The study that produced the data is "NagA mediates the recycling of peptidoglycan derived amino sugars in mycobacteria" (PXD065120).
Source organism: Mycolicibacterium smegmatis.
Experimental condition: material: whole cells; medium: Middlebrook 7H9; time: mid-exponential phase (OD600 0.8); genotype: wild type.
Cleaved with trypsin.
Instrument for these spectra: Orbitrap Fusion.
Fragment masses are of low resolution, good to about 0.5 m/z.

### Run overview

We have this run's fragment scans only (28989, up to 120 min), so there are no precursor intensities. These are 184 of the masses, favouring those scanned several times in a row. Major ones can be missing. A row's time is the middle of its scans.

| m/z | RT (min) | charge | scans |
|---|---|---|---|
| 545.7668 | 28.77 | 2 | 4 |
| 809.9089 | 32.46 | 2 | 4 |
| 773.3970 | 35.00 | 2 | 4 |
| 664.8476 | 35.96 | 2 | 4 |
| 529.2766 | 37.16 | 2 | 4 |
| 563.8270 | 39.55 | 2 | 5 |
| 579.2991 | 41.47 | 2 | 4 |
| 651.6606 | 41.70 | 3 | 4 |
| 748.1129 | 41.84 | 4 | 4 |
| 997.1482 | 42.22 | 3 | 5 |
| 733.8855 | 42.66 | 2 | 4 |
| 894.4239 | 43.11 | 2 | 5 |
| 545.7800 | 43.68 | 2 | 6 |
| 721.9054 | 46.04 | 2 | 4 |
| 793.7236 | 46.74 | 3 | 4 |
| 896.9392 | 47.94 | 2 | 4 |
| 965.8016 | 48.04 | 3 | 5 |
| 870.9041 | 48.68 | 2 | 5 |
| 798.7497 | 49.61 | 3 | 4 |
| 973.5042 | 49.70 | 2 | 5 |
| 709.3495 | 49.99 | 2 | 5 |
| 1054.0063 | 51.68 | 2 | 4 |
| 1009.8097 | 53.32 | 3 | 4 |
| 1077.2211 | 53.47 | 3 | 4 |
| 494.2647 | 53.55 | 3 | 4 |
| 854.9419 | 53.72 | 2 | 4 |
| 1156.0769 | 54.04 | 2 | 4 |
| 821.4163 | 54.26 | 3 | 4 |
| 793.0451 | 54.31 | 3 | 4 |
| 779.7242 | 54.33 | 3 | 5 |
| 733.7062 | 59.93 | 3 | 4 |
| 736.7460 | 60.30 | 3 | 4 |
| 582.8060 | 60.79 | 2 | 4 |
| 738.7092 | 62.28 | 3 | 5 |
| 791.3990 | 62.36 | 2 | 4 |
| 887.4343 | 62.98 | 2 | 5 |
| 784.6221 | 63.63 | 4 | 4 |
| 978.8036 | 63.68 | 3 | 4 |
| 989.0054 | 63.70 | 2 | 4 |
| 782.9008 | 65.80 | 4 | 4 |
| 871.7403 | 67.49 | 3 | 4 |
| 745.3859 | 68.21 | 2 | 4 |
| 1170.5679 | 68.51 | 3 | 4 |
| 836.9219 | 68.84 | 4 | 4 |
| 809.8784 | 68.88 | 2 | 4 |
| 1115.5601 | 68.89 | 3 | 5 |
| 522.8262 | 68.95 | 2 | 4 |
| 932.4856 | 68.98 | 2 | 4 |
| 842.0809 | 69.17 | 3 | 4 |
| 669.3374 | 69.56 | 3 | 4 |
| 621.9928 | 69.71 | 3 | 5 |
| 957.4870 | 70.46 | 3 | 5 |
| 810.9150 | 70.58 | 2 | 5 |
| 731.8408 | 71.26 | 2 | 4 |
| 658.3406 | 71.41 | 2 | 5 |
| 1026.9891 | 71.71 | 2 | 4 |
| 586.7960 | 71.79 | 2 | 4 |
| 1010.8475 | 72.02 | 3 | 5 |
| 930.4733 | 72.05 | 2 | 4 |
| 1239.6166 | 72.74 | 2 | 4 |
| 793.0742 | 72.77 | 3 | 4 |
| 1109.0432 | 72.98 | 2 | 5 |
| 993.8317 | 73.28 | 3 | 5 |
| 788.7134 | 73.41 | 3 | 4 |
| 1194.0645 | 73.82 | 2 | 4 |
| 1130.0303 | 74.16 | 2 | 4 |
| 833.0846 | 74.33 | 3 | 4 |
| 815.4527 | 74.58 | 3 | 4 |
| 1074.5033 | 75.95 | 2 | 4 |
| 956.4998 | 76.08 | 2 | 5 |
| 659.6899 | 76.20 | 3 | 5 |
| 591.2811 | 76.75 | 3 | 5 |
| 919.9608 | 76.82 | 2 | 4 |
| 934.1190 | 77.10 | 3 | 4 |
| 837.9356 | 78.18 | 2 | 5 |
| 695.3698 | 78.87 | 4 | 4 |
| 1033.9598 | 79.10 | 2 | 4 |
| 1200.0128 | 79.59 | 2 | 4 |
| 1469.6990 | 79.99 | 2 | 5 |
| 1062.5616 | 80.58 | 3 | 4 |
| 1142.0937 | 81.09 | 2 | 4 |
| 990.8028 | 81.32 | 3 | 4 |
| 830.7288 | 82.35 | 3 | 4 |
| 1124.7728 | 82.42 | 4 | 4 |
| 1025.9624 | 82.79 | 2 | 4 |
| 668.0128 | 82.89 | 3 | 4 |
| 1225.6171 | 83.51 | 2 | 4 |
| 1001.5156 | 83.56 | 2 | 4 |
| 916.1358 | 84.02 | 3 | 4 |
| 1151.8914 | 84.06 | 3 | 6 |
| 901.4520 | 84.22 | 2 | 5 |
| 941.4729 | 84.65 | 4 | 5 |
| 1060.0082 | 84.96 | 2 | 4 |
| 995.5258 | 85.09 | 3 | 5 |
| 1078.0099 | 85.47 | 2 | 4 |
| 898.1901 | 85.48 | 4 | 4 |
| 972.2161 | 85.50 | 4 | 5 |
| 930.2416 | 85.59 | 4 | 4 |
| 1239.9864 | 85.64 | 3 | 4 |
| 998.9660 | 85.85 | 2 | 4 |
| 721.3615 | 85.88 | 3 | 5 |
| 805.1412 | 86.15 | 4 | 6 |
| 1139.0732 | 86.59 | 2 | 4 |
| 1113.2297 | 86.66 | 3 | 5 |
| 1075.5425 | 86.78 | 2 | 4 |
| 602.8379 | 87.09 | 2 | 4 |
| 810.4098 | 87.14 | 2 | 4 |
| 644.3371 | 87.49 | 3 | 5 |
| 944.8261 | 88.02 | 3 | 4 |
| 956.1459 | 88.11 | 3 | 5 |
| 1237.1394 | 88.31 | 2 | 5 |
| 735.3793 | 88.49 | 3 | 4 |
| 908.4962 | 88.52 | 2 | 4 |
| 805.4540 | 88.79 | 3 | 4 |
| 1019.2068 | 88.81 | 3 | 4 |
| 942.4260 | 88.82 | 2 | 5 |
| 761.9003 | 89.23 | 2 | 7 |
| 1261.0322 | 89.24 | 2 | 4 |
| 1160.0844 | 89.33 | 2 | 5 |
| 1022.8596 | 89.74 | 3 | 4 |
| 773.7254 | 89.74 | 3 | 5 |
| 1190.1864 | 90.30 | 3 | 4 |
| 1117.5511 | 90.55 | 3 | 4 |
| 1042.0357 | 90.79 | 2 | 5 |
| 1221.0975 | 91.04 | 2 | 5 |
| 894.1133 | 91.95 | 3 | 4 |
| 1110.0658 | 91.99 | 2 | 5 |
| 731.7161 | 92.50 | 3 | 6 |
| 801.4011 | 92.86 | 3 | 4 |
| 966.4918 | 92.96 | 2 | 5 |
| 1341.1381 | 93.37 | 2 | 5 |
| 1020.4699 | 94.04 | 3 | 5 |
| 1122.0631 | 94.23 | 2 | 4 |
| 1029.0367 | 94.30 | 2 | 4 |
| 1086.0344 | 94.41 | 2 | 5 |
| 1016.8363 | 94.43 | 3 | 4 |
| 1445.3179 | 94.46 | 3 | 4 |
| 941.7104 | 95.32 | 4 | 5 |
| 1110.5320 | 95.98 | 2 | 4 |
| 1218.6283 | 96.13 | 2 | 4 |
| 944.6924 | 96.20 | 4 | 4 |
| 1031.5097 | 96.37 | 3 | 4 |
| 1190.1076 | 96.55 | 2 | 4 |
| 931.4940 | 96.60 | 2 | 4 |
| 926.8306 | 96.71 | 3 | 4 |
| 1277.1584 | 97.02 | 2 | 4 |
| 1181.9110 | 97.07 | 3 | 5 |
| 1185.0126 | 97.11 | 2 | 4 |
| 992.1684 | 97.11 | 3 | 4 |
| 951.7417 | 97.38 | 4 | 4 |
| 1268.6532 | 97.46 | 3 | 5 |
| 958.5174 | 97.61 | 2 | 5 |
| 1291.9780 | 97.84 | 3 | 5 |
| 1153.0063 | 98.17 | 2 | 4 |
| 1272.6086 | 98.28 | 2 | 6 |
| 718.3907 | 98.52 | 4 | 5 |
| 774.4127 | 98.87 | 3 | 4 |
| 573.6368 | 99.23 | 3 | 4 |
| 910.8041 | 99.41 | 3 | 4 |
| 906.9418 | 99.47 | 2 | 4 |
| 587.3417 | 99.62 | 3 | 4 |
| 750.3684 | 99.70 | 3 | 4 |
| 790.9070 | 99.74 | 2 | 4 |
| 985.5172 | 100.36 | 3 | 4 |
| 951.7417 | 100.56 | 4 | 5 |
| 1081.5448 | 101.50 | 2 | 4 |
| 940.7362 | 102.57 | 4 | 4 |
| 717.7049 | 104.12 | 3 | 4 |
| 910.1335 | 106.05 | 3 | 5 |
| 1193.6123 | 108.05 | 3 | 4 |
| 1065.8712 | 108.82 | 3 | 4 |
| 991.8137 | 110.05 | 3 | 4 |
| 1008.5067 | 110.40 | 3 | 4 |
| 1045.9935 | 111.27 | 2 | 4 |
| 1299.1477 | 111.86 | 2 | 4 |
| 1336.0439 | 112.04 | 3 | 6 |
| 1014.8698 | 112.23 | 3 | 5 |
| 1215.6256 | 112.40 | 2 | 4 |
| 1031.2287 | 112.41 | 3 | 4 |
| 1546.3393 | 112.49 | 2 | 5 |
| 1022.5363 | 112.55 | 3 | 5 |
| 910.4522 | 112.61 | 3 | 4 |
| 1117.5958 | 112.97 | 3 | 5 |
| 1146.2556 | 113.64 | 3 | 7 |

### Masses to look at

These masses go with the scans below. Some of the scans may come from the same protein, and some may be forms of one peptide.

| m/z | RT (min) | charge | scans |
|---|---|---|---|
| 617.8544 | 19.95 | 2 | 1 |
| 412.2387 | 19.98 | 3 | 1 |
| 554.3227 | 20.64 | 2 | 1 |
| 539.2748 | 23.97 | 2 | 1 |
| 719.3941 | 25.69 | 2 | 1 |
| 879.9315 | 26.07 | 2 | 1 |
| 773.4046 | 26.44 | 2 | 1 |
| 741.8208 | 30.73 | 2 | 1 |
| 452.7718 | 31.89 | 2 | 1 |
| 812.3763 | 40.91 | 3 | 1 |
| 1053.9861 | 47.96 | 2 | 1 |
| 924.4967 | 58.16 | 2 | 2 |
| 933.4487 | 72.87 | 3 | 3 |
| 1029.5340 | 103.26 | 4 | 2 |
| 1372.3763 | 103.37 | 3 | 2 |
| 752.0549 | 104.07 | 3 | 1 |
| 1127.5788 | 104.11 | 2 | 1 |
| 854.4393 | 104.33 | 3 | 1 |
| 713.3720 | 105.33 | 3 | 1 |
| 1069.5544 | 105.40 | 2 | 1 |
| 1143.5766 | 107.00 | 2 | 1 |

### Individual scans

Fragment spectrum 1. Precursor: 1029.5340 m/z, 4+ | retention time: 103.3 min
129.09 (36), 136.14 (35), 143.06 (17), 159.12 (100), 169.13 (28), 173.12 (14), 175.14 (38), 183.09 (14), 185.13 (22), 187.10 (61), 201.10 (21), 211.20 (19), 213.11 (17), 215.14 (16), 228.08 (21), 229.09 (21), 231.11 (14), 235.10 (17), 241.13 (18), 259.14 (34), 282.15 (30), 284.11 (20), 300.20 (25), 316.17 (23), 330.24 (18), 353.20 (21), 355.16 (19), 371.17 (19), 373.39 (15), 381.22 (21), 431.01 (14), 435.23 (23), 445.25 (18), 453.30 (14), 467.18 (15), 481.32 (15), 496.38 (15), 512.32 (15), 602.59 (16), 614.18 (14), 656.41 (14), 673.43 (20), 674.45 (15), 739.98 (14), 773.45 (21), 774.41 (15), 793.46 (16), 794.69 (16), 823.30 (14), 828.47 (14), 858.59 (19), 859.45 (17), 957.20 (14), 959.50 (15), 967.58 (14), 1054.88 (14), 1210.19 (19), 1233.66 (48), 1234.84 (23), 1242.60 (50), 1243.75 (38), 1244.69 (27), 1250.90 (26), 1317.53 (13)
Peptide matches:
* YALVAGDRDIEAGTVGLKDLSTGDQIDVPADSVVAEVLSR	0.90
Protein: Histidine--tRNA ligase (hisS, A0QWK7)
Fragment matches:
1242.60,y12
175.14,y1
1243.75,y12 13C
136.14,Imm-Y
773.45,y7
330.24,b3-H2O
235.10,b2
602.59,b11++
959.50,y9
481.32,b9++
656.41,y6-H2O
828.47,b8-H2O

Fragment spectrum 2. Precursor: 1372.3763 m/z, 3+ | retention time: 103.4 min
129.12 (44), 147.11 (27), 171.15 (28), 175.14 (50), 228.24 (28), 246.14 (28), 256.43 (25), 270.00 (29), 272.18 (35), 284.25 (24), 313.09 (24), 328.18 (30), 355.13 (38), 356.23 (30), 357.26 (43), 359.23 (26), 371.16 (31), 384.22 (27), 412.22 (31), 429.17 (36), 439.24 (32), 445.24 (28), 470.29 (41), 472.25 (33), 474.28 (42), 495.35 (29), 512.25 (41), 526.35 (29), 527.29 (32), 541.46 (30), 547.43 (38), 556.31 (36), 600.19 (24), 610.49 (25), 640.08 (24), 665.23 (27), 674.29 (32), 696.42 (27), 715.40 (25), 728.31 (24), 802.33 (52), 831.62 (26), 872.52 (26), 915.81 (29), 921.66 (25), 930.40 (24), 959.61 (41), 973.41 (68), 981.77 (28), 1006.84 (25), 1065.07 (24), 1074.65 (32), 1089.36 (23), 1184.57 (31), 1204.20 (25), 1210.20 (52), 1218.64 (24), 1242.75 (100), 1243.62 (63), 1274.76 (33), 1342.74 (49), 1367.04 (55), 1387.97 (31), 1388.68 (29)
Same neutral mass as scan 1, in a different charge state and at about the same time. The peaks in common include that scan's y1, y9 and y12.
Peptide matches:
* YALVAGDRDIEAGTVGLKDLSTGDQIDVPADSVVAEVLSR	0.90
Protein: Histidine--tRNA ligase (hisS, A0QWK7)
Fragment matches:
1242.75,y12
973.41,b19++
1243.62,y12 13C
175.14,y1
474.28,y4
959.61,y9
1274.76,b12
1074.65,y10 or b10
674.29,y6
1387.97,b27++
915.81,b18++
872.52,y8

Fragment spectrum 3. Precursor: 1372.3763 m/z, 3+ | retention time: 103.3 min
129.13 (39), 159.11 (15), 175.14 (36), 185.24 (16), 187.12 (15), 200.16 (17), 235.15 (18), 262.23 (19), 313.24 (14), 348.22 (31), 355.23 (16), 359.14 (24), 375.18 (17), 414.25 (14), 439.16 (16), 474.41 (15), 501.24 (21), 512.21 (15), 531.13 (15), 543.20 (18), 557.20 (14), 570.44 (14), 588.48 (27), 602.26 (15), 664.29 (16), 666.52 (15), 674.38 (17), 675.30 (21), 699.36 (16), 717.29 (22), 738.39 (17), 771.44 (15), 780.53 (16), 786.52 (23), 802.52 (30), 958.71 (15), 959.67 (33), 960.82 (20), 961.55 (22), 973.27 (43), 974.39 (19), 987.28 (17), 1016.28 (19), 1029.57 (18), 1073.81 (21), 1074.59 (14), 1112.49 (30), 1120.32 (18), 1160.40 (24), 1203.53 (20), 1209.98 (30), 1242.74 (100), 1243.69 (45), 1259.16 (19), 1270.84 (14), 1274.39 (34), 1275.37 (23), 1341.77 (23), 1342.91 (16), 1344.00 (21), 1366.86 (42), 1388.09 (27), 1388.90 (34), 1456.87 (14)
The same precursor as scan 2 and at about the same time. Recurring here: scan 2's b19++, b27++, y1, y4, y6, y9 and y12.
Peptide matches:
* YALVAGDRDIEAGTVGLKDLSTGDQIDVPADSVVAEVLSR	0.99
Protein: Histidine--tRNA ligase (hisS, A0QWK7)
Fragment matches:
1242.74,y12
1243.69,y12 13C
973.27,b19++
175.14,y1
959.67,y9
348.22,b3
1209.98,b24++
1388.09,b27++
1341.77,y13
961.55,b9
1203.53,b11
960.82,y9 13C
262.23,y2
1029.57,y20++ or b20++
235.15,b2
674.38,y6
375.18,y3
1342.91,y13 13C
666.52,b13++
958.71,b28+++
474.41,y4
602.26,b11++
1456.87,y14 or y29++
1074.59,y10 or b10

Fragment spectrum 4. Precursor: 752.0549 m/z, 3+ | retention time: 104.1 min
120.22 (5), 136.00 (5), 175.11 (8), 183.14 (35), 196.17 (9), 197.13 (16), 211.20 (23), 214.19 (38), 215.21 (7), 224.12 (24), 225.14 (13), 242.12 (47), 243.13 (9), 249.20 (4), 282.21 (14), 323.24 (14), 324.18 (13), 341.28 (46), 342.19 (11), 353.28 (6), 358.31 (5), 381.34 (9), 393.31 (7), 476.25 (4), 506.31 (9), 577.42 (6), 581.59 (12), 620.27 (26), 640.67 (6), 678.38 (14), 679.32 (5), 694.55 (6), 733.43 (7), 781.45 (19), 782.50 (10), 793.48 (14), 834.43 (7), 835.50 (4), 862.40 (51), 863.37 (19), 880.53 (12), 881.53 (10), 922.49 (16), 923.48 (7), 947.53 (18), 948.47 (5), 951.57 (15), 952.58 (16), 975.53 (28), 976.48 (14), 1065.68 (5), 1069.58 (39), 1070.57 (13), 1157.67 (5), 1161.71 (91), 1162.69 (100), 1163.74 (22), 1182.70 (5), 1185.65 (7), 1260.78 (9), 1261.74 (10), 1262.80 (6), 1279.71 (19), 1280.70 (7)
Peptide matches:
* RAGYGDIELPIFEDTALFAR	0.99
Protein: Histidine--tRNA ligase (hisS, A0QWK7)
Fragment matches:
862.40,b8
1069.58,y9
975.53,b9
620.27,b6
211.20,b2-NH3
1279.71,y11
863.37,b8 13C
947.53,a9
197.13,y3++
922.49,y8
678.38,y6
976.48,b9 13C
793.48,y7
1070.57,y9 13C
1261.74,y11-H2O
506.31,y4
175.11,y1
1185.65,b11
733.43,b7
393.31,y3
834.43,a8
1280.70,y11 13C
923.48,y8 13C
640.67,y11++
577.42,y5
1262.80,y11-H2O 13C
136.00,Imm-Y
679.32,y6 13C
120.22,Imm-F
1182.70,y10

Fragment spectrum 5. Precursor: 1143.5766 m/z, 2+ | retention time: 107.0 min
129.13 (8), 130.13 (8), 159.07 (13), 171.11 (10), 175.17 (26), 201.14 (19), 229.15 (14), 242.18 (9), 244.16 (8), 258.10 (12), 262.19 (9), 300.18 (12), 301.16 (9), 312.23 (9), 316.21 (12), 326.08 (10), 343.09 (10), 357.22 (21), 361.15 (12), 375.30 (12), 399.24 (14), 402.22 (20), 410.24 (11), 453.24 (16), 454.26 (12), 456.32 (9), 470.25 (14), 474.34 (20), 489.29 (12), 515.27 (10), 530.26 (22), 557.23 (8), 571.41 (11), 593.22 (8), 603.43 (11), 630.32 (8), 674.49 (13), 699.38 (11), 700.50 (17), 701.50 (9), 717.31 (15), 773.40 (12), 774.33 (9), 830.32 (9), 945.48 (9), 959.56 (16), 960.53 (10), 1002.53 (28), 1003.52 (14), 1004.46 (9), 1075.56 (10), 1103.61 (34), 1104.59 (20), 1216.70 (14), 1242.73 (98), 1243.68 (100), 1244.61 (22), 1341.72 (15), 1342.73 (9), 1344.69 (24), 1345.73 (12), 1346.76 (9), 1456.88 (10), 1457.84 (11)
Relative to scan 1, the neutral mass is about 1828.97 Da lighter. The peaks in common include that scan's y1, y7, y9 and y12.
Peptide matches:
* DLSTGDQIDVPADSVVAEVLSR	0.99
Protein: Histidine--tRNA ligase (hisS, A0QWK7)
Fragment matches:
1242.73,y12
175.17,y1
357.22,y3-H2O
474.34,y4 or b5
201.14,a2
959.56,y9
1341.72,y13
717.31,b7
229.15,b2
399.24,b4-H2O
674.49,y6
316.21,b3
375.30,y3
773.40,y7
603.43,y5
699.38,b7-H2O
1457.84,y14 13C
1456.88,y14
960.53,y9 13C
262.19,y2
945.48,b9
830.32,b8
456.32,y4-H2O or b5-H2O
1342.73,y13 13C
244.16,y2-H2O

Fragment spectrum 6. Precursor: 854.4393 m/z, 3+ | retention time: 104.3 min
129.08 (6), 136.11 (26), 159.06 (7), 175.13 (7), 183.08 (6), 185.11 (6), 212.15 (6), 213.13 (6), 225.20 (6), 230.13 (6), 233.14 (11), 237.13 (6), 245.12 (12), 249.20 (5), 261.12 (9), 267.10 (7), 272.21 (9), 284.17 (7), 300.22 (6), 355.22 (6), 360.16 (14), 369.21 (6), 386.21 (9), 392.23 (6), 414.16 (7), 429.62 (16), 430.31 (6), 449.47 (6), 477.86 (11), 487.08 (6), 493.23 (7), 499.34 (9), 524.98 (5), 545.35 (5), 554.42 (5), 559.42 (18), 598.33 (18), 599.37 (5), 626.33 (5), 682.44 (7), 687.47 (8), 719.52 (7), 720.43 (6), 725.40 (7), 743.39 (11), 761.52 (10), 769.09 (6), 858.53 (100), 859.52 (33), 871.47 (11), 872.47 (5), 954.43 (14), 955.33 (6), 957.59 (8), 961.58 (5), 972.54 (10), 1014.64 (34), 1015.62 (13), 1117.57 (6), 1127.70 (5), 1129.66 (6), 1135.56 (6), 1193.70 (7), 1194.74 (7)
Peptide matches:
* EHFETVQTYLDALGVPYVINPR	0.99
Protein: Histidine--tRNA ligase (hisS, A0QWK7)
Fragment matches:
858.53,y7
1014.64,y9
859.52,y7 13C
136.11,Imm-Y
598.33,y5
559.42,b9-H2O++
954.43,b8-H2O
1015.62,y9 13C
477.86,b8-H2O++
743.39,b6
871.47,b7
761.52,y6
972.54,b8
272.21,y2
386.21,y3
499.34,y4
957.59,y8
414.16,b3
725.40,b6-H2O
175.13,y1
267.10,b2
682.44,b11++
1117.57,b9-H2O
1135.56,b9
955.33,b8-H2O 13C
369.21,y3-NH3
872.47,b7 13C
599.37,y5 13C
249.20,b2-H2O
626.33,b5-H2O
1127.70,y10

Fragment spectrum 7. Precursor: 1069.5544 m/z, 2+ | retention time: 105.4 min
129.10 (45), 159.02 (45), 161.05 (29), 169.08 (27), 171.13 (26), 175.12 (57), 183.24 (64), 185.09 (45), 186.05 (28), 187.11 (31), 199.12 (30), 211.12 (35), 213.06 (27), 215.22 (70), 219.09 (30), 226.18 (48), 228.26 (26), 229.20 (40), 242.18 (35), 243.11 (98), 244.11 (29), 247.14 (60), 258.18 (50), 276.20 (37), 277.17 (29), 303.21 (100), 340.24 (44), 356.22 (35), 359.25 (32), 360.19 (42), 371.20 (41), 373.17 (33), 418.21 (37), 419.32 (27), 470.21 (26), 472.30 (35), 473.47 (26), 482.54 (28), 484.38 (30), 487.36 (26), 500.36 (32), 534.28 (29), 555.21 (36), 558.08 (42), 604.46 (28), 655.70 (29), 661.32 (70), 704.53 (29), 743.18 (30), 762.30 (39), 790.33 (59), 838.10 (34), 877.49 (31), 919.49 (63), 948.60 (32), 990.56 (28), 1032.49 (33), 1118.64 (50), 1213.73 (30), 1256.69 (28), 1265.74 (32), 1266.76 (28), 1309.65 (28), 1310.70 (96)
Peptide matches:
* ELLQEFLFKLDLDEETR	0.99
Protein: Histidine--tRNA ligase (hisS, A0QWK7)
Fragment matches:
243.11,b2
215.22,a2
175.12,y1
1118.64,y9
762.30,y6
276.20,y2
356.22,b3
948.60,y15++
1265.74,y10
877.49,y7
484.38,b4
534.28,y4
1266.76,y10 13C
990.56,y8

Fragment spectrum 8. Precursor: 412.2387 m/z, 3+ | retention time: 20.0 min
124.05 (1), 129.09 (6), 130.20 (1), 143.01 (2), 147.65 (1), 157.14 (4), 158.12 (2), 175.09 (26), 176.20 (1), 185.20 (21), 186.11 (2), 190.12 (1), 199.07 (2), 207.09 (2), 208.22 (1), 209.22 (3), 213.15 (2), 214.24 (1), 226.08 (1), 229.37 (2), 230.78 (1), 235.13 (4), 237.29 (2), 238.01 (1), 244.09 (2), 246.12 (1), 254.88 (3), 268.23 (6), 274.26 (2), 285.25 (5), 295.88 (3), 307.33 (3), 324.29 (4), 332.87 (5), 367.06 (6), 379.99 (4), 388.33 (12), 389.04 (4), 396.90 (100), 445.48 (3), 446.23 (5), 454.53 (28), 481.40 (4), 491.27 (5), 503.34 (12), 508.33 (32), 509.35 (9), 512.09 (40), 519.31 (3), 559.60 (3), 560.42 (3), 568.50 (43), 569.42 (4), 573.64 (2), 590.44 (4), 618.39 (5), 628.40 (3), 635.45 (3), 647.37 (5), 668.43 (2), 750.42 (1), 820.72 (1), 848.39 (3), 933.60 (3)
Peptide matches:
* VLDDKRPHVR	0.99
Protein: Histidine--tRNA ligase (hisS, A0QWK7)
Fragment matches:
396.90,y6++
568.50,y9++
512.09,y8++
508.33,y4
454.53,y7++
175.09,y1
185.20,a2
509.35,y4 13C
491.27,y4-NH3
332.87,y5++
157.14,y1-H2O
481.40,b8++
274.26,y2

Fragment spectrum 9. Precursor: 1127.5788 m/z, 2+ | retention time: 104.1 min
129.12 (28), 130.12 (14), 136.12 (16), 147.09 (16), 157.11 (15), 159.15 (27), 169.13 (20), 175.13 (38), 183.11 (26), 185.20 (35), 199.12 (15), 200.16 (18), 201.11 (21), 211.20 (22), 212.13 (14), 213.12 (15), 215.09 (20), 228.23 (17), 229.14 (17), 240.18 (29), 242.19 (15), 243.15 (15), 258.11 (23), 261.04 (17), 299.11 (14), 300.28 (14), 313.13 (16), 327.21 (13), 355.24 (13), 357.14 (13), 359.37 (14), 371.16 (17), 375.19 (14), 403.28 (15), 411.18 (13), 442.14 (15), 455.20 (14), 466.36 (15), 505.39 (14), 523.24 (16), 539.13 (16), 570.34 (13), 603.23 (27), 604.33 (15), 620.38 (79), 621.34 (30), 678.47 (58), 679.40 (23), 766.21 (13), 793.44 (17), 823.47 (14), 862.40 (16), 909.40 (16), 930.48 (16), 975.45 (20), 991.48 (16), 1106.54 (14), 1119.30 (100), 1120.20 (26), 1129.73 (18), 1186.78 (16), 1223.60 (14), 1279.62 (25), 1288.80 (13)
Same neutral mass as scan 4, at another charge and at about the same time. Shared peaks include that scan's b6, b8, b9, y1, y6, y7 and y11.
Peptide matches:
* RAGYGDIELPIFEDTALFAR	0.90
Protein: Histidine--tRNA ligase (hisS, A0QWK7)
Fragment matches:
620.38,b6
678.47,y6
175.13,y1
621.34,b6 13C
129.12,a1
603.23,b6-NH3
1279.62,y11
679.40,y6 13C
211.20,b2-NH3
975.45,b9
200.16,a2
793.44,y7
228.23,b2
862.40,b8
136.12,Imm-Y
157.11,y1-H2O
375.19,y3-H2O
505.39,b5

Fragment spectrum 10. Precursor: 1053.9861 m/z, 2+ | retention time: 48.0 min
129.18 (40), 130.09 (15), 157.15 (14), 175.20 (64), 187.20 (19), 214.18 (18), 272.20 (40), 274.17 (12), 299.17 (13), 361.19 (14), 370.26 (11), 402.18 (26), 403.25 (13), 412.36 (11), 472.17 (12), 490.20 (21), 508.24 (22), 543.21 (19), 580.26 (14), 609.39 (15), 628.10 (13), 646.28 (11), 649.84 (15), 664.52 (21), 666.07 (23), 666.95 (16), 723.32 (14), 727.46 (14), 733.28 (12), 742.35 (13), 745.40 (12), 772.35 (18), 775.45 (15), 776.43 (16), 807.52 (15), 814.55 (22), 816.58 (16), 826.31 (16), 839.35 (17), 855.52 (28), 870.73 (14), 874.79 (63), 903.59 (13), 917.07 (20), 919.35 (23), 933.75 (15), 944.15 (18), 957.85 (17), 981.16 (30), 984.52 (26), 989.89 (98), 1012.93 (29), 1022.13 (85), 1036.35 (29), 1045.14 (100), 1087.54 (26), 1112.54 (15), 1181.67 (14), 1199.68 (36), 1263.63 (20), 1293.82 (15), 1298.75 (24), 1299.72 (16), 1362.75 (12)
Peptide matches:
* GVGESTDVVSKEM[Oxidation]YTFADR	0.99
Protein: Histidine--tRNA ligase (hisS, A0QWK7)
Fragment matches:
1045.14,precursor-H2O++
175.20,y1
129.18,a2
272.20,y2-H2O
402.18,a5
919.35,y7
508.24,y4
490.20,y4-H2O
1263.63,y10
772.35,y6
214.18,b3
839.35,y14++
826.31,b9-H2O
609.39,y5
361.19,y3
157.15,b2
727.46,b8-H2O
1362.75,y11
745.40,b8
646.28,b7

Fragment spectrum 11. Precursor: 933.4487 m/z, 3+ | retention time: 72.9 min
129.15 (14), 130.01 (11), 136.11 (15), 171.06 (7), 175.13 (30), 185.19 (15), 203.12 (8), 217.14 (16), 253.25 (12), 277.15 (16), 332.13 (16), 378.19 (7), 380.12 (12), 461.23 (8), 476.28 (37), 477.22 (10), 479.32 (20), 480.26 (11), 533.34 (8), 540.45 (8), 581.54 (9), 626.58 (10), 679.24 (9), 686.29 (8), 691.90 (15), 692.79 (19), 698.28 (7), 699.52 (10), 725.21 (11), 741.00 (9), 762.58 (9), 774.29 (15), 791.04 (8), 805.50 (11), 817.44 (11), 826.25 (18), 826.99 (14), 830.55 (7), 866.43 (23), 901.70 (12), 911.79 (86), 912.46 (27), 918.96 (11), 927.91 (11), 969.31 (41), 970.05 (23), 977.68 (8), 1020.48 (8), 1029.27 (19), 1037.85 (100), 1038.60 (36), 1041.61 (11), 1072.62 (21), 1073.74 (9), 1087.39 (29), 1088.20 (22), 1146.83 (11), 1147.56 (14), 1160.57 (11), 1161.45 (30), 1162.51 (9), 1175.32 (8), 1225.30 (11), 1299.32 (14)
Peptide matches:
* TTFEFVHDGLGAQSGIGGGGRYDGLMR	0.99
Protein: Histidine--tRNA ligase (hisS, A0QWK7)
Fragment matches:
1037.85,y21++
911.79,y19++
969.31,y20++
476.28,y4
175.13,y1
1087.39,y22++
866.43,y25+++
479.32,b4
332.13,b3-H2O
185.19,b2-H2O
774.29,b15++ or y23+++
136.11,Imm-Y
1147.56,b10
725.21,b6 or y22+++
1160.57,y23++
1225.30,y24++
817.44,y24+++ or y17-H2O++
477.22,y4 13C
762.58,y15++
461.23,b4-H2O
977.68,b8
203.12,b2
698.28,y14++

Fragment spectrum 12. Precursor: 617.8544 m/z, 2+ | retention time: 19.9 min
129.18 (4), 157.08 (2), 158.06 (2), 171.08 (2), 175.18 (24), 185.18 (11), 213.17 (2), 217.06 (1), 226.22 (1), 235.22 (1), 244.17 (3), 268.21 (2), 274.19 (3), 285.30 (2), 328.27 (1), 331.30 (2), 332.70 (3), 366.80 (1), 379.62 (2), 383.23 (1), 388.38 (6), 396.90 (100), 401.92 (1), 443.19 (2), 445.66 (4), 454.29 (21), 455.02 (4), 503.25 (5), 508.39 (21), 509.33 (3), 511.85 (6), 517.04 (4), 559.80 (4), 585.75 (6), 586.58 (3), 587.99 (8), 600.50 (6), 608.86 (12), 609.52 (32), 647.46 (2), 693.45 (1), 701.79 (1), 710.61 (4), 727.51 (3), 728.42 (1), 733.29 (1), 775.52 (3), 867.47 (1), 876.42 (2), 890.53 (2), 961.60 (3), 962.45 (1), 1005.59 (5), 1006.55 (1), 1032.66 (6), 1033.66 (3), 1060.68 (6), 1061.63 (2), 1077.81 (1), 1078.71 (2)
The same neutral mass as scan 8, at another charge and at about the same time. Shared peaks include that scan's y1, y2, y4, y5++, y6++, y7++ and y8++.
Peptide matches:
* VLDDKRPHVR	0.99
Protein: Histidine--tRNA ligase (hisS, A0QWK7)
Fragment matches:
396.90,y6++
175.18,y1
508.39,y4
454.29,y7++
608.86,precursor-H2O++
185.18,a2
1032.66,a9
1060.68,b9
511.85,y8++
1005.59,y8-NH3
727.51,b6
332.70,y5++
961.60,b8
775.52,y6-NH3
274.19,y2
509.33,y4 13C
647.46,y5-NH3
213.17,b2
890.53,y7-NH3
1061.63,b9 13C
1006.55,y8-NH3 13C
962.45,b8 13C
728.42,b6 13C

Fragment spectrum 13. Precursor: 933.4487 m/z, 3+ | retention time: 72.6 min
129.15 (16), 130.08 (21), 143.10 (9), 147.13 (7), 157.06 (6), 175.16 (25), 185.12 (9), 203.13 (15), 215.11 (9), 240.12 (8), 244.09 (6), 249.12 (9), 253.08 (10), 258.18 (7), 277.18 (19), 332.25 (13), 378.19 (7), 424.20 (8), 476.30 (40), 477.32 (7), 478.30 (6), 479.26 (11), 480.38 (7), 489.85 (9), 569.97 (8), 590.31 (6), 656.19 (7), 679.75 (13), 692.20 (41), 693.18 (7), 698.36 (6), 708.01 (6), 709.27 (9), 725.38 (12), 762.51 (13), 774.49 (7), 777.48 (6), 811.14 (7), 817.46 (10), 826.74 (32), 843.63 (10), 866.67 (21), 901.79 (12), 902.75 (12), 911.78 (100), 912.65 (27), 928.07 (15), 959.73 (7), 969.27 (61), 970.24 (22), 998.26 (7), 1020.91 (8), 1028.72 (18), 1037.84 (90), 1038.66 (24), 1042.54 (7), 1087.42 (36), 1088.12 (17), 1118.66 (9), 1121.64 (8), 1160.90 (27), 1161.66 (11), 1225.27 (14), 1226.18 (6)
The same precursor as scan 11 and at about the same time. Recurring here: scan 11's y14++, y15++, y19++, y20++, y21++, y22++, y23++ and y24++.
Peptide matches:
* TTFEFVHDGLGAQSGIGGGGRYDGLMR	0.99
Protein: Histidine--tRNA ligase (hisS, A0QWK7)
Fragment matches:
911.78,y19++
1037.84,y21++
969.27,y20++
692.20,y21+++
476.30,y4
1087.42,y22++
826.74,y17++
1160.90,y23++
175.16,y1
1028.72,y21-H2O++
203.13,b2
1225.27,y24++
762.51,y15++
332.25,b3-H2O
725.38,b6
479.26,b4
817.46,y24+++ or y17-H2O++
185.12,b2-H2O
569.97,y11++
774.49,b15++
477.32,y4 13C
698.36,y14++
157.06,y1-H2O

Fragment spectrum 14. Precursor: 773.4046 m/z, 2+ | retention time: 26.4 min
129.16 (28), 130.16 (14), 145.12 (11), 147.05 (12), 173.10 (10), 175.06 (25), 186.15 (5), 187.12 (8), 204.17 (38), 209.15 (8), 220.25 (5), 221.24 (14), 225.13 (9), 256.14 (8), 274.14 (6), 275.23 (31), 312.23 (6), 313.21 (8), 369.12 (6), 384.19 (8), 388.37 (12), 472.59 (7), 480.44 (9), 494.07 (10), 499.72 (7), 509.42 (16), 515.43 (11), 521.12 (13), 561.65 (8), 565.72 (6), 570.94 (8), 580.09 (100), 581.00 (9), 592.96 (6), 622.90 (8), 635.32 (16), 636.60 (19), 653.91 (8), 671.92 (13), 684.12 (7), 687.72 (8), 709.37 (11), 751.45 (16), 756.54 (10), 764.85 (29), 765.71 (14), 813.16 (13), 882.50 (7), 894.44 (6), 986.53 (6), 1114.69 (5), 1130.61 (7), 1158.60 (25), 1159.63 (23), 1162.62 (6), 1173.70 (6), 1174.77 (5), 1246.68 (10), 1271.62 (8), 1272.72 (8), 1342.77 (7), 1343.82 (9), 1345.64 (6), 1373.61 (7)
Peptide matches:
* TATVHRDTFEIAGK	0.99
Protein: Aldo/keto reductase (MSMEI_6546, I7GBI2)
Fragment matches:
580.09,b10++
204.17,y2
275.23,y3
129.16,y1-H2O
1158.60,b10
1159.63,b10 13C
671.92,b12++
147.05,y1
388.37,y4
145.12,a2
515.43,b9++
173.10,b2
1271.62,b11
187.12,y2-NH3
1272.72,y11
256.14,b3-H2O
1130.61,a10
1342.77,b12
882.50,b8
1373.61,y12
274.14,b3
1173.70,y10
186.15,y2-H2O
1174.77,y10 13C

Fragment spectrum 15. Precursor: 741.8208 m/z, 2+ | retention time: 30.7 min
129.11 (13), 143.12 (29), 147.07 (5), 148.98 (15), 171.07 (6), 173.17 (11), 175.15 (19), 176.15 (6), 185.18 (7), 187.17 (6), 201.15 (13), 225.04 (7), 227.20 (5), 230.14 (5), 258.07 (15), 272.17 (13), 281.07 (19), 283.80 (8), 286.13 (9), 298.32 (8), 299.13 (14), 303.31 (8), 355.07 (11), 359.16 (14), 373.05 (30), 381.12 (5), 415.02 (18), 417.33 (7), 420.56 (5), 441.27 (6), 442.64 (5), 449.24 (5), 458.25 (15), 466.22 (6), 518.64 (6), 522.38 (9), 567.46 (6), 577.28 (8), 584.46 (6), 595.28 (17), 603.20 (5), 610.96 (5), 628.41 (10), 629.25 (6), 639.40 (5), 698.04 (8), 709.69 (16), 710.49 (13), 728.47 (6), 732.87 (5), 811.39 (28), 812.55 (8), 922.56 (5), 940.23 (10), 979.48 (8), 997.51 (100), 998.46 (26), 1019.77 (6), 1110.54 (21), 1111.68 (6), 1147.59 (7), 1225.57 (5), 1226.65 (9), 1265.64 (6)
Peptide matches:
* AADDIGETDEYQR	0.99
Protein: DUF3151 domain-containing protein (MSMEI_0738, I7FE87)
Fragment matches:
997.51,y8
373.05,b4
143.12,b2
811.39,y6
998.46,y8 13C
1110.54,y9
175.15,y1
595.28,y4
258.07,b3
458.25,a5
355.07,b4-H2O
286.13,y2-NH3
979.48,y8-H2O
812.55,y6 13C
577.28,y4-H2O
303.31,y2
466.22,y3
1111.68,y9 13C
732.87,precursor-H2O++
230.14,a3
449.24,y3-NH3
1225.57,y10
922.56,y7-H2O

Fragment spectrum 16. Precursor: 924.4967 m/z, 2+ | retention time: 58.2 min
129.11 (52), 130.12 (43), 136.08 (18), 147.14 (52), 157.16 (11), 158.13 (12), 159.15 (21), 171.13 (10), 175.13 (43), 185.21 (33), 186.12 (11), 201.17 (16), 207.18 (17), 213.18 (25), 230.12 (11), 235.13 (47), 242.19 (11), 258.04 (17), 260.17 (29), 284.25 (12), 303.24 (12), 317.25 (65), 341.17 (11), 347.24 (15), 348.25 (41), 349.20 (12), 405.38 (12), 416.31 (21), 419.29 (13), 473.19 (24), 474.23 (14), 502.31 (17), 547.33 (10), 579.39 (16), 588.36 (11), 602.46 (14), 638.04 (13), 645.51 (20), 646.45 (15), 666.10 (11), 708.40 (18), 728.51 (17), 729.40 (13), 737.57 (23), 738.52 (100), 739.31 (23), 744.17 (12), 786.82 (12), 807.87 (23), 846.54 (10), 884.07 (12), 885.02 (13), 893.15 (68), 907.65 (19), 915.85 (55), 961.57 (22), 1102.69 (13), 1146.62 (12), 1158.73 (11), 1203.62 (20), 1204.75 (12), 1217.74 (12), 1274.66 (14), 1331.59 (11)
Relative to scan 3, the neutral mass is about 2267.13 Da lighter. Recurring here: that scan's b2, b3, b9, b11 and b11++.
Peptide matches:
* YALVAGDRDIEAGTVGLK	0.98
Protein: Histidine--tRNA ligase (hisS, A0QWK7)
Fragment matches:
317.25,y3
915.85,precursor-H2O++
129.11,y1-H2O
147.14,y1
235.13,b2
348.25,b3
260.17,y2
961.57,b9
416.31,y4
1203.62,b11
645.51,y7
207.18,a2
602.46,b11++
1274.66,b12
419.29,a4
1204.75,b11 13C
666.10,y13++
1331.59,b13
1158.73,y11
242.19,y2-H2O
846.54,b8
547.33,a6

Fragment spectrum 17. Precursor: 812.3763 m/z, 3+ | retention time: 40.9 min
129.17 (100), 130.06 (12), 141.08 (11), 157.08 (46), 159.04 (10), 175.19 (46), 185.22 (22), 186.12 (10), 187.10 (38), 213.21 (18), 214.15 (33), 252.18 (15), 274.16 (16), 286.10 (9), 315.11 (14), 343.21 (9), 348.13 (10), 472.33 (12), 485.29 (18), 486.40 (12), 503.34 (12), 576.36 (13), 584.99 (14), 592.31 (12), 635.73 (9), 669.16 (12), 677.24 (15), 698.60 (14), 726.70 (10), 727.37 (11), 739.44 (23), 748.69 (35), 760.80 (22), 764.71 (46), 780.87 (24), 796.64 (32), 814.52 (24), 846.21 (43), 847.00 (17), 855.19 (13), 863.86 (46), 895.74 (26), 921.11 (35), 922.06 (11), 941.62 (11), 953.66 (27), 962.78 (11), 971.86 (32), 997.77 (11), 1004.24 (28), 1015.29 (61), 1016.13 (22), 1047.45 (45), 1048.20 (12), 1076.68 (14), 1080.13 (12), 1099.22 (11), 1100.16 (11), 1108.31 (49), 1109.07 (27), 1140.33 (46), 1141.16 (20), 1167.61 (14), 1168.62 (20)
Relative to scan 10, this peptide measures about 328.15 Da heavier. Recurring here: that scan's b2, b3 and y1.
Peptide matches:
* GVGESTDVVSKEM[Oxidation]YTFADRGDR	0.90
Protein: Histidine--tRNA ligase (hisS, A0QWK7)
Fragment matches:
129.17,a2
157.08,b2
1140.33,y20++
175.19,y1
1047.45,y18++
846.21,y14++
214.15,b3
796.64,y13++
895.74,y15++
485.29,y4-H2O
252.18,y4++
698.60,y18+++
503.34,y4
727.37,b8-H2O
343.21,b4

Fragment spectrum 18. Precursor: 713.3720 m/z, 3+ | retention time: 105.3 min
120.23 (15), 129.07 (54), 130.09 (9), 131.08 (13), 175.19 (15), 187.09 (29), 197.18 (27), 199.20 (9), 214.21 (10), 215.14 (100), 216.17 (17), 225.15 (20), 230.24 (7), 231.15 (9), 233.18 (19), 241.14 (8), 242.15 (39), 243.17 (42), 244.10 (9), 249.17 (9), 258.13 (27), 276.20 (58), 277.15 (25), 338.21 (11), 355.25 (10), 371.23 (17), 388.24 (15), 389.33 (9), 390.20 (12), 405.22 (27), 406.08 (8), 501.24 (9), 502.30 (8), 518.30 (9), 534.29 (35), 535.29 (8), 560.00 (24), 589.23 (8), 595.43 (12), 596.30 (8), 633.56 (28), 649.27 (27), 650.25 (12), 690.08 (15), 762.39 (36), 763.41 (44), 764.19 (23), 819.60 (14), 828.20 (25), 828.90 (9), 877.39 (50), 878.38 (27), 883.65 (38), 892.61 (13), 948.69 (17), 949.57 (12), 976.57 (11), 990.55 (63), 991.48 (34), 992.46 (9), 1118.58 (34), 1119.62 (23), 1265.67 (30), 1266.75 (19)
The same neutral mass as scan 7, in a different charge state and at about the same time. Shared peaks include scan 7's y2, y4, y6, y7, y8, y9, y10 and y15++.
Peptide matches:
* ELLQEFLFKLDLDEETR	0.99
Protein: Histidine--tRNA ligase (hisS, A0QWK7)
Fragment matches:
215.14,a2
990.55,y8
276.20,y2
877.39,y7
763.41,y12++
243.17,b2
762.39,y6
534.29,y4
1118.58,y9
991.48,y8 13C
1265.67,y10
633.56,y10++
649.27,y5
878.38,y7 13C
405.22,y3
828.20,y13++
560.00,y9++
1119.62,y9 13C
225.15,b2-H2O
1266.75,y10 13C
948.69,y15++
175.19,y1
690.08,y11++
388.24,y3-NH3
120.23,Imm-F
650.25,y5 13C
595.43,b5-H2O or y14+++
338.21,b3-H2O
535.29,y4 13C
406.08,y3 13C

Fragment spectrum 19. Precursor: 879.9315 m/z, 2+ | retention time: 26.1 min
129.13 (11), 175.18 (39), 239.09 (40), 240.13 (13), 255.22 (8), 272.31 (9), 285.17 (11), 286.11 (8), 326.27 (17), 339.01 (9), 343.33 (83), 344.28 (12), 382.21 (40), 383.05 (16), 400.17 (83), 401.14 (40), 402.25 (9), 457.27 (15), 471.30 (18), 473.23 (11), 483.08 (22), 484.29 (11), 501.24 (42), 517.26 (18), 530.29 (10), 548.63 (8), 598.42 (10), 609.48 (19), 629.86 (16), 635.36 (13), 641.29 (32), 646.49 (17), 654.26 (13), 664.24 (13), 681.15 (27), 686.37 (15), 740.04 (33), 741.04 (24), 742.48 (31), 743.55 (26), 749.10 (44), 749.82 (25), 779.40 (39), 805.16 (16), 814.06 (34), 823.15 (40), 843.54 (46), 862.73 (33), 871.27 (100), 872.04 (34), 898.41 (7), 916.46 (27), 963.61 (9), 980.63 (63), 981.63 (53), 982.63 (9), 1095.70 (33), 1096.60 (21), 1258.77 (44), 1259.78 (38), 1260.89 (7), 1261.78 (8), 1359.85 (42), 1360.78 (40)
Peptide matches:
* DFHTYDHTTGLKPAR	0.99
Protein: 1,4-alpha-glucan branching enzyme (MSMEG_2349, A0QUV4)
Fragment matches:
871.27,precursor-H2O++
400.17,b3
343.33,y3
980.63,y9
843.54,y8
749.10,y13++
1258.77,y11
1359.85,y12
501.24,b4
1360.78,y12 13C
382.21,b3-H2O
175.18,y1
779.40,b6
1259.78,y11 13C
1095.70,y10
641.29,y6
742.48,y7
916.46,b7
1096.60,y10 13C
471.30,y4
326.27,y3-NH3
629.86,y11++
664.24,b5
473.23,a4
963.61,y9-NH3
548.63,y10++
898.41,b7-H2O

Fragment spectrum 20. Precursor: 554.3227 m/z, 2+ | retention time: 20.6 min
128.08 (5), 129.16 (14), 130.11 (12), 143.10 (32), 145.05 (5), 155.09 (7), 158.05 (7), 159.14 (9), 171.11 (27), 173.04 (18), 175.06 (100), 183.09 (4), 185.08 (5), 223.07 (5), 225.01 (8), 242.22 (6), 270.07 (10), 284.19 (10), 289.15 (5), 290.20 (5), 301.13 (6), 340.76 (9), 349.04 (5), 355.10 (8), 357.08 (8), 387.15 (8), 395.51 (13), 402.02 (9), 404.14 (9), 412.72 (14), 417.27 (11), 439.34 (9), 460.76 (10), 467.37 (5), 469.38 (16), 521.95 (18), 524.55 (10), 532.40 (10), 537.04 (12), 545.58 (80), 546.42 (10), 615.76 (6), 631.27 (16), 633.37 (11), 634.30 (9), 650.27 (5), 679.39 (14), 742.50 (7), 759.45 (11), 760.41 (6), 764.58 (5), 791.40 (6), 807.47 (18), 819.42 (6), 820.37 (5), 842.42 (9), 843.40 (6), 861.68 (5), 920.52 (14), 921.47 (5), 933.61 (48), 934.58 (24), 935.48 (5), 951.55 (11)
Peptide matches:
* AVIQHRLDR	0.99
Protein: Histidine--tRNA ligase (hisS, A0QWK7)
Fragment matches:
175.06,y1
545.58,precursor-H2O++
933.61,b8
143.10,a2
171.11,b2
934.58,b8 13C
807.47,y6-NH3
469.38,y7++
679.39,y5-NH3
920.52,y7-NH3
412.72,y6++
532.40,b5-NH3
284.19,b3
158.05,y1-NH3
290.20,y2
921.47,y7-NH3 13C

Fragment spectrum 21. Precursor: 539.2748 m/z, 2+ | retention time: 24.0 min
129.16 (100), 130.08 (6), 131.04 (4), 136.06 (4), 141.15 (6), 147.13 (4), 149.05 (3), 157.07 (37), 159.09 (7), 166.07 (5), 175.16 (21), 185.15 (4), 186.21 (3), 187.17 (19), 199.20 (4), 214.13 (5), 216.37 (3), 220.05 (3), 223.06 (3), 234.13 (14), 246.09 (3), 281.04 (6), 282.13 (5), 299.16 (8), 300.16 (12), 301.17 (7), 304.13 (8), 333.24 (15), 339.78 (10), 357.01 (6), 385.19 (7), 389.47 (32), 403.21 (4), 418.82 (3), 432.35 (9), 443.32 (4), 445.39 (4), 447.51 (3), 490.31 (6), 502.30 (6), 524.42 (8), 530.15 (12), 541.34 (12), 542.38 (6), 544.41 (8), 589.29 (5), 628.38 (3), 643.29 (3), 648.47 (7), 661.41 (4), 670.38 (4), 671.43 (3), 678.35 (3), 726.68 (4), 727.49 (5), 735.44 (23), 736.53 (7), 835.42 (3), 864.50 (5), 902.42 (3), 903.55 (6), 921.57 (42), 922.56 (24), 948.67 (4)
Compared with scan 10, the neutral mass is about 1029.42 Da lighter. Shared peaks include scan 10's b2 and b3. Moved by the same mass: that scan's y10 to 234.13 (y2 here), y11 to 333.24 (y3 here).
Peptide matches:
* GVGESTDVVSK	0.99
Protein: Histidine--tRNA ligase (hisS, A0QWK7)
Fragment matches:
129.16,a2
921.57,y9
157.07,b2
922.56,y9 13C
735.44,y7
333.24,y3
234.13,y2
432.35,y4
736.53,y7 13C
648.47,y6
864.50,y8
727.49,b8-H2O
214.13,b3
147.13,y1
628.38,b7-H2O

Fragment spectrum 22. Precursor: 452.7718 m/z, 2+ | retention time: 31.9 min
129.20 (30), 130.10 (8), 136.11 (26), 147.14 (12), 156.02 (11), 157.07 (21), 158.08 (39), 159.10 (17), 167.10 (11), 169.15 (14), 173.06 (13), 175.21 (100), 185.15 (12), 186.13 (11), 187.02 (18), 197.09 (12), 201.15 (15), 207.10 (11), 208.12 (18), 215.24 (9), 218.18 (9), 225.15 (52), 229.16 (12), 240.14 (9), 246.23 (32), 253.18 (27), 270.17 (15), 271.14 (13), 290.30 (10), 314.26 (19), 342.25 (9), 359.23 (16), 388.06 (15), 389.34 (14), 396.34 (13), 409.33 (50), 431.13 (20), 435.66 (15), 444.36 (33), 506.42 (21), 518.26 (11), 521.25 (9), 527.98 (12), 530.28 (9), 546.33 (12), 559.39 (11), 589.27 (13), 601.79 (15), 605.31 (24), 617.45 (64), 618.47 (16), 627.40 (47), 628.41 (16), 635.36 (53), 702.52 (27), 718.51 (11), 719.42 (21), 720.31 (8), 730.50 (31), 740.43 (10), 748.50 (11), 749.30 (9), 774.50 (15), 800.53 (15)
Peptide matches:
* LREFALR	0.99
Protein: 1,4-alpha-glucan branching enzyme (MSMEG_2349, A0QUV4)
Fragment matches:
175.21,y1
617.45,b5
635.36,y5
730.50,b6
253.18,b2-NH3
506.42,y4
618.47,b5 13C
359.23,y3
774.50,y6-NH3
270.17,b2
396.34,y6++
546.33,b4
342.25,y3-NH3

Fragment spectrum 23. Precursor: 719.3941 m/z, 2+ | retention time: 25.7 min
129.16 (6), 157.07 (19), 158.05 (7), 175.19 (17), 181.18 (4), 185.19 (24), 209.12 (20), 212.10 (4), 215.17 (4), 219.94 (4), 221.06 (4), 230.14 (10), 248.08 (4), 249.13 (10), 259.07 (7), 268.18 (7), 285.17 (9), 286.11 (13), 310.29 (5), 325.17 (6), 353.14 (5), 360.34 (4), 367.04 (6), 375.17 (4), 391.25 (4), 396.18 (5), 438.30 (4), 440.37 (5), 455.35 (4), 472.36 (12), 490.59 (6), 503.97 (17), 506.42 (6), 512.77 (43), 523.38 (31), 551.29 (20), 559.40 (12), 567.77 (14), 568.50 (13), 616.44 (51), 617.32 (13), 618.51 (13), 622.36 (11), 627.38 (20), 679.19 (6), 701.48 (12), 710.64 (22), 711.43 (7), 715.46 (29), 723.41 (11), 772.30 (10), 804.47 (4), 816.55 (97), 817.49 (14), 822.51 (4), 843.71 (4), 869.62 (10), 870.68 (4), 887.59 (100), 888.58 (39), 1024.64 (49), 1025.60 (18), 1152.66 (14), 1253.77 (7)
Peptide matches:
* ALTQHATVGSPVTR	0.99
Protein: 1,4-alpha-glucan branching enzyme (MSMEG_2349, A0QUV4)
Fragment matches:
887.59,y9
816.55,y8
616.44,y6
1024.64,y10
512.77,y10++
888.58,y9 13C
523.38,a5
715.46,y7
185.19,b2
710.64,precursor-H2O++
627.38,y12++
551.29,b5
157.07,a2 or y1-H2O
1025.60,y10 13C
503.97,y10-H2O++
175.19,y1
817.49,y8 13C
1152.66,y11
618.51,y12-H2O++
617.32,y6 13C
286.11,b3
472.36,y4
559.40,y5
622.36,b6
723.41,b7
869.62,y9-H2O
268.18,b3-H2O
1253.77,y12
396.18,b4-H2O
440.37,b9++
870.68,y9-H2O 13C
822.51,b8
375.17,y3
804.47,b8-H2O
455.35,y4-NH3

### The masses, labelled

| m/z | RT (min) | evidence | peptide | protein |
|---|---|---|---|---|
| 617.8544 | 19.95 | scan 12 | VLDDKRPHVR | hisS |
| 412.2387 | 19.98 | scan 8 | VLDDKRPHVR | hisS |
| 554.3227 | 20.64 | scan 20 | AVIQHRLDR | hisS |
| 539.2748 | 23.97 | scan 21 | GVGESTDVVSK | hisS |
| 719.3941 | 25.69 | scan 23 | ALTQHATVGSPVTR | 1,4-alpha-glucan branching enzyme (A0QUV4) |
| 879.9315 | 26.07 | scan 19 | DFHTYDHTTGLKPAR | 1,4-alpha-glucan branching enzyme (A0QUV4) |
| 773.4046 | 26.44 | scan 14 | TATVHRDTFEIAGK | Aldo/keto reductase (I7GBI2) |
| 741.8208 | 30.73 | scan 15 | AADDIGETDEYQR | DUF3151 domain-containing protein (I7FE87) |
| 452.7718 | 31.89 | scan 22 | LREFALR | 1,4-alpha-glucan branching enzyme (A0QUV4) |
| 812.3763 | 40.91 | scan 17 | GVGESTDVVSKEM[Oxidation]YTFADRGDR | hisS |
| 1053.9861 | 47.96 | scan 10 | GVGESTDVVSKEM[Oxidation]YTFADR | hisS |
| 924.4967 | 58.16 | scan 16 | YALVAGDRDIEAGTVGLK | hisS |
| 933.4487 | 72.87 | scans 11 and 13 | TTFEFVHDGLGAQSGIGGGGRYDGLMR | hisS |
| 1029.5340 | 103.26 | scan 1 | YALVAGDRDIEAGTVGLKDLSTGDQIDVPADSVVAEVLSR | hisS |
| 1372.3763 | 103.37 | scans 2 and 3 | YALVAGDRDIEAGTVGLKDLSTGDQIDVPADSVVAEVLSR | hisS |
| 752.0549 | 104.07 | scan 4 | RAGYGDIELPIFEDTALFAR | hisS |
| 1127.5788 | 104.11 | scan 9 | RAGYGDIELPIFEDTALFAR | hisS |
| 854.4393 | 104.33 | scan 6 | EHFETVQTYLDALGVPYVINPR | hisS |
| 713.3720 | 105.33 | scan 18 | ELLQEFLFKLDLDEETR | hisS |
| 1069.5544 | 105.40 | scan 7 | ELLQEFLFKLDLDEETR | hisS |
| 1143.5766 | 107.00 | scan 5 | DLSTGDQIDVPADSVVAEVLSR | hisS |

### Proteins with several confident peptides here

- Scans 1, 2, 3, 4, 5, 6, 7, 8, 9, 10, 11, 12, 13, 16, 17, 18, 20 and 21: 12 peptides of Histidine--tRNA ligase (hisS, A0QWK7). These scans cover residues 40-81, 96-104, 184-200, 210-219, 238-259, 270-296 and 384-423 of its 426 residues.
- Scans 19, 22 and 23: 3 peptides of 1,4-alpha-glucan branching enzyme (MSMEG_2349, A0QUV4). These scans cover residues 166-172, 262-276 and 419-432 of its 514 residues.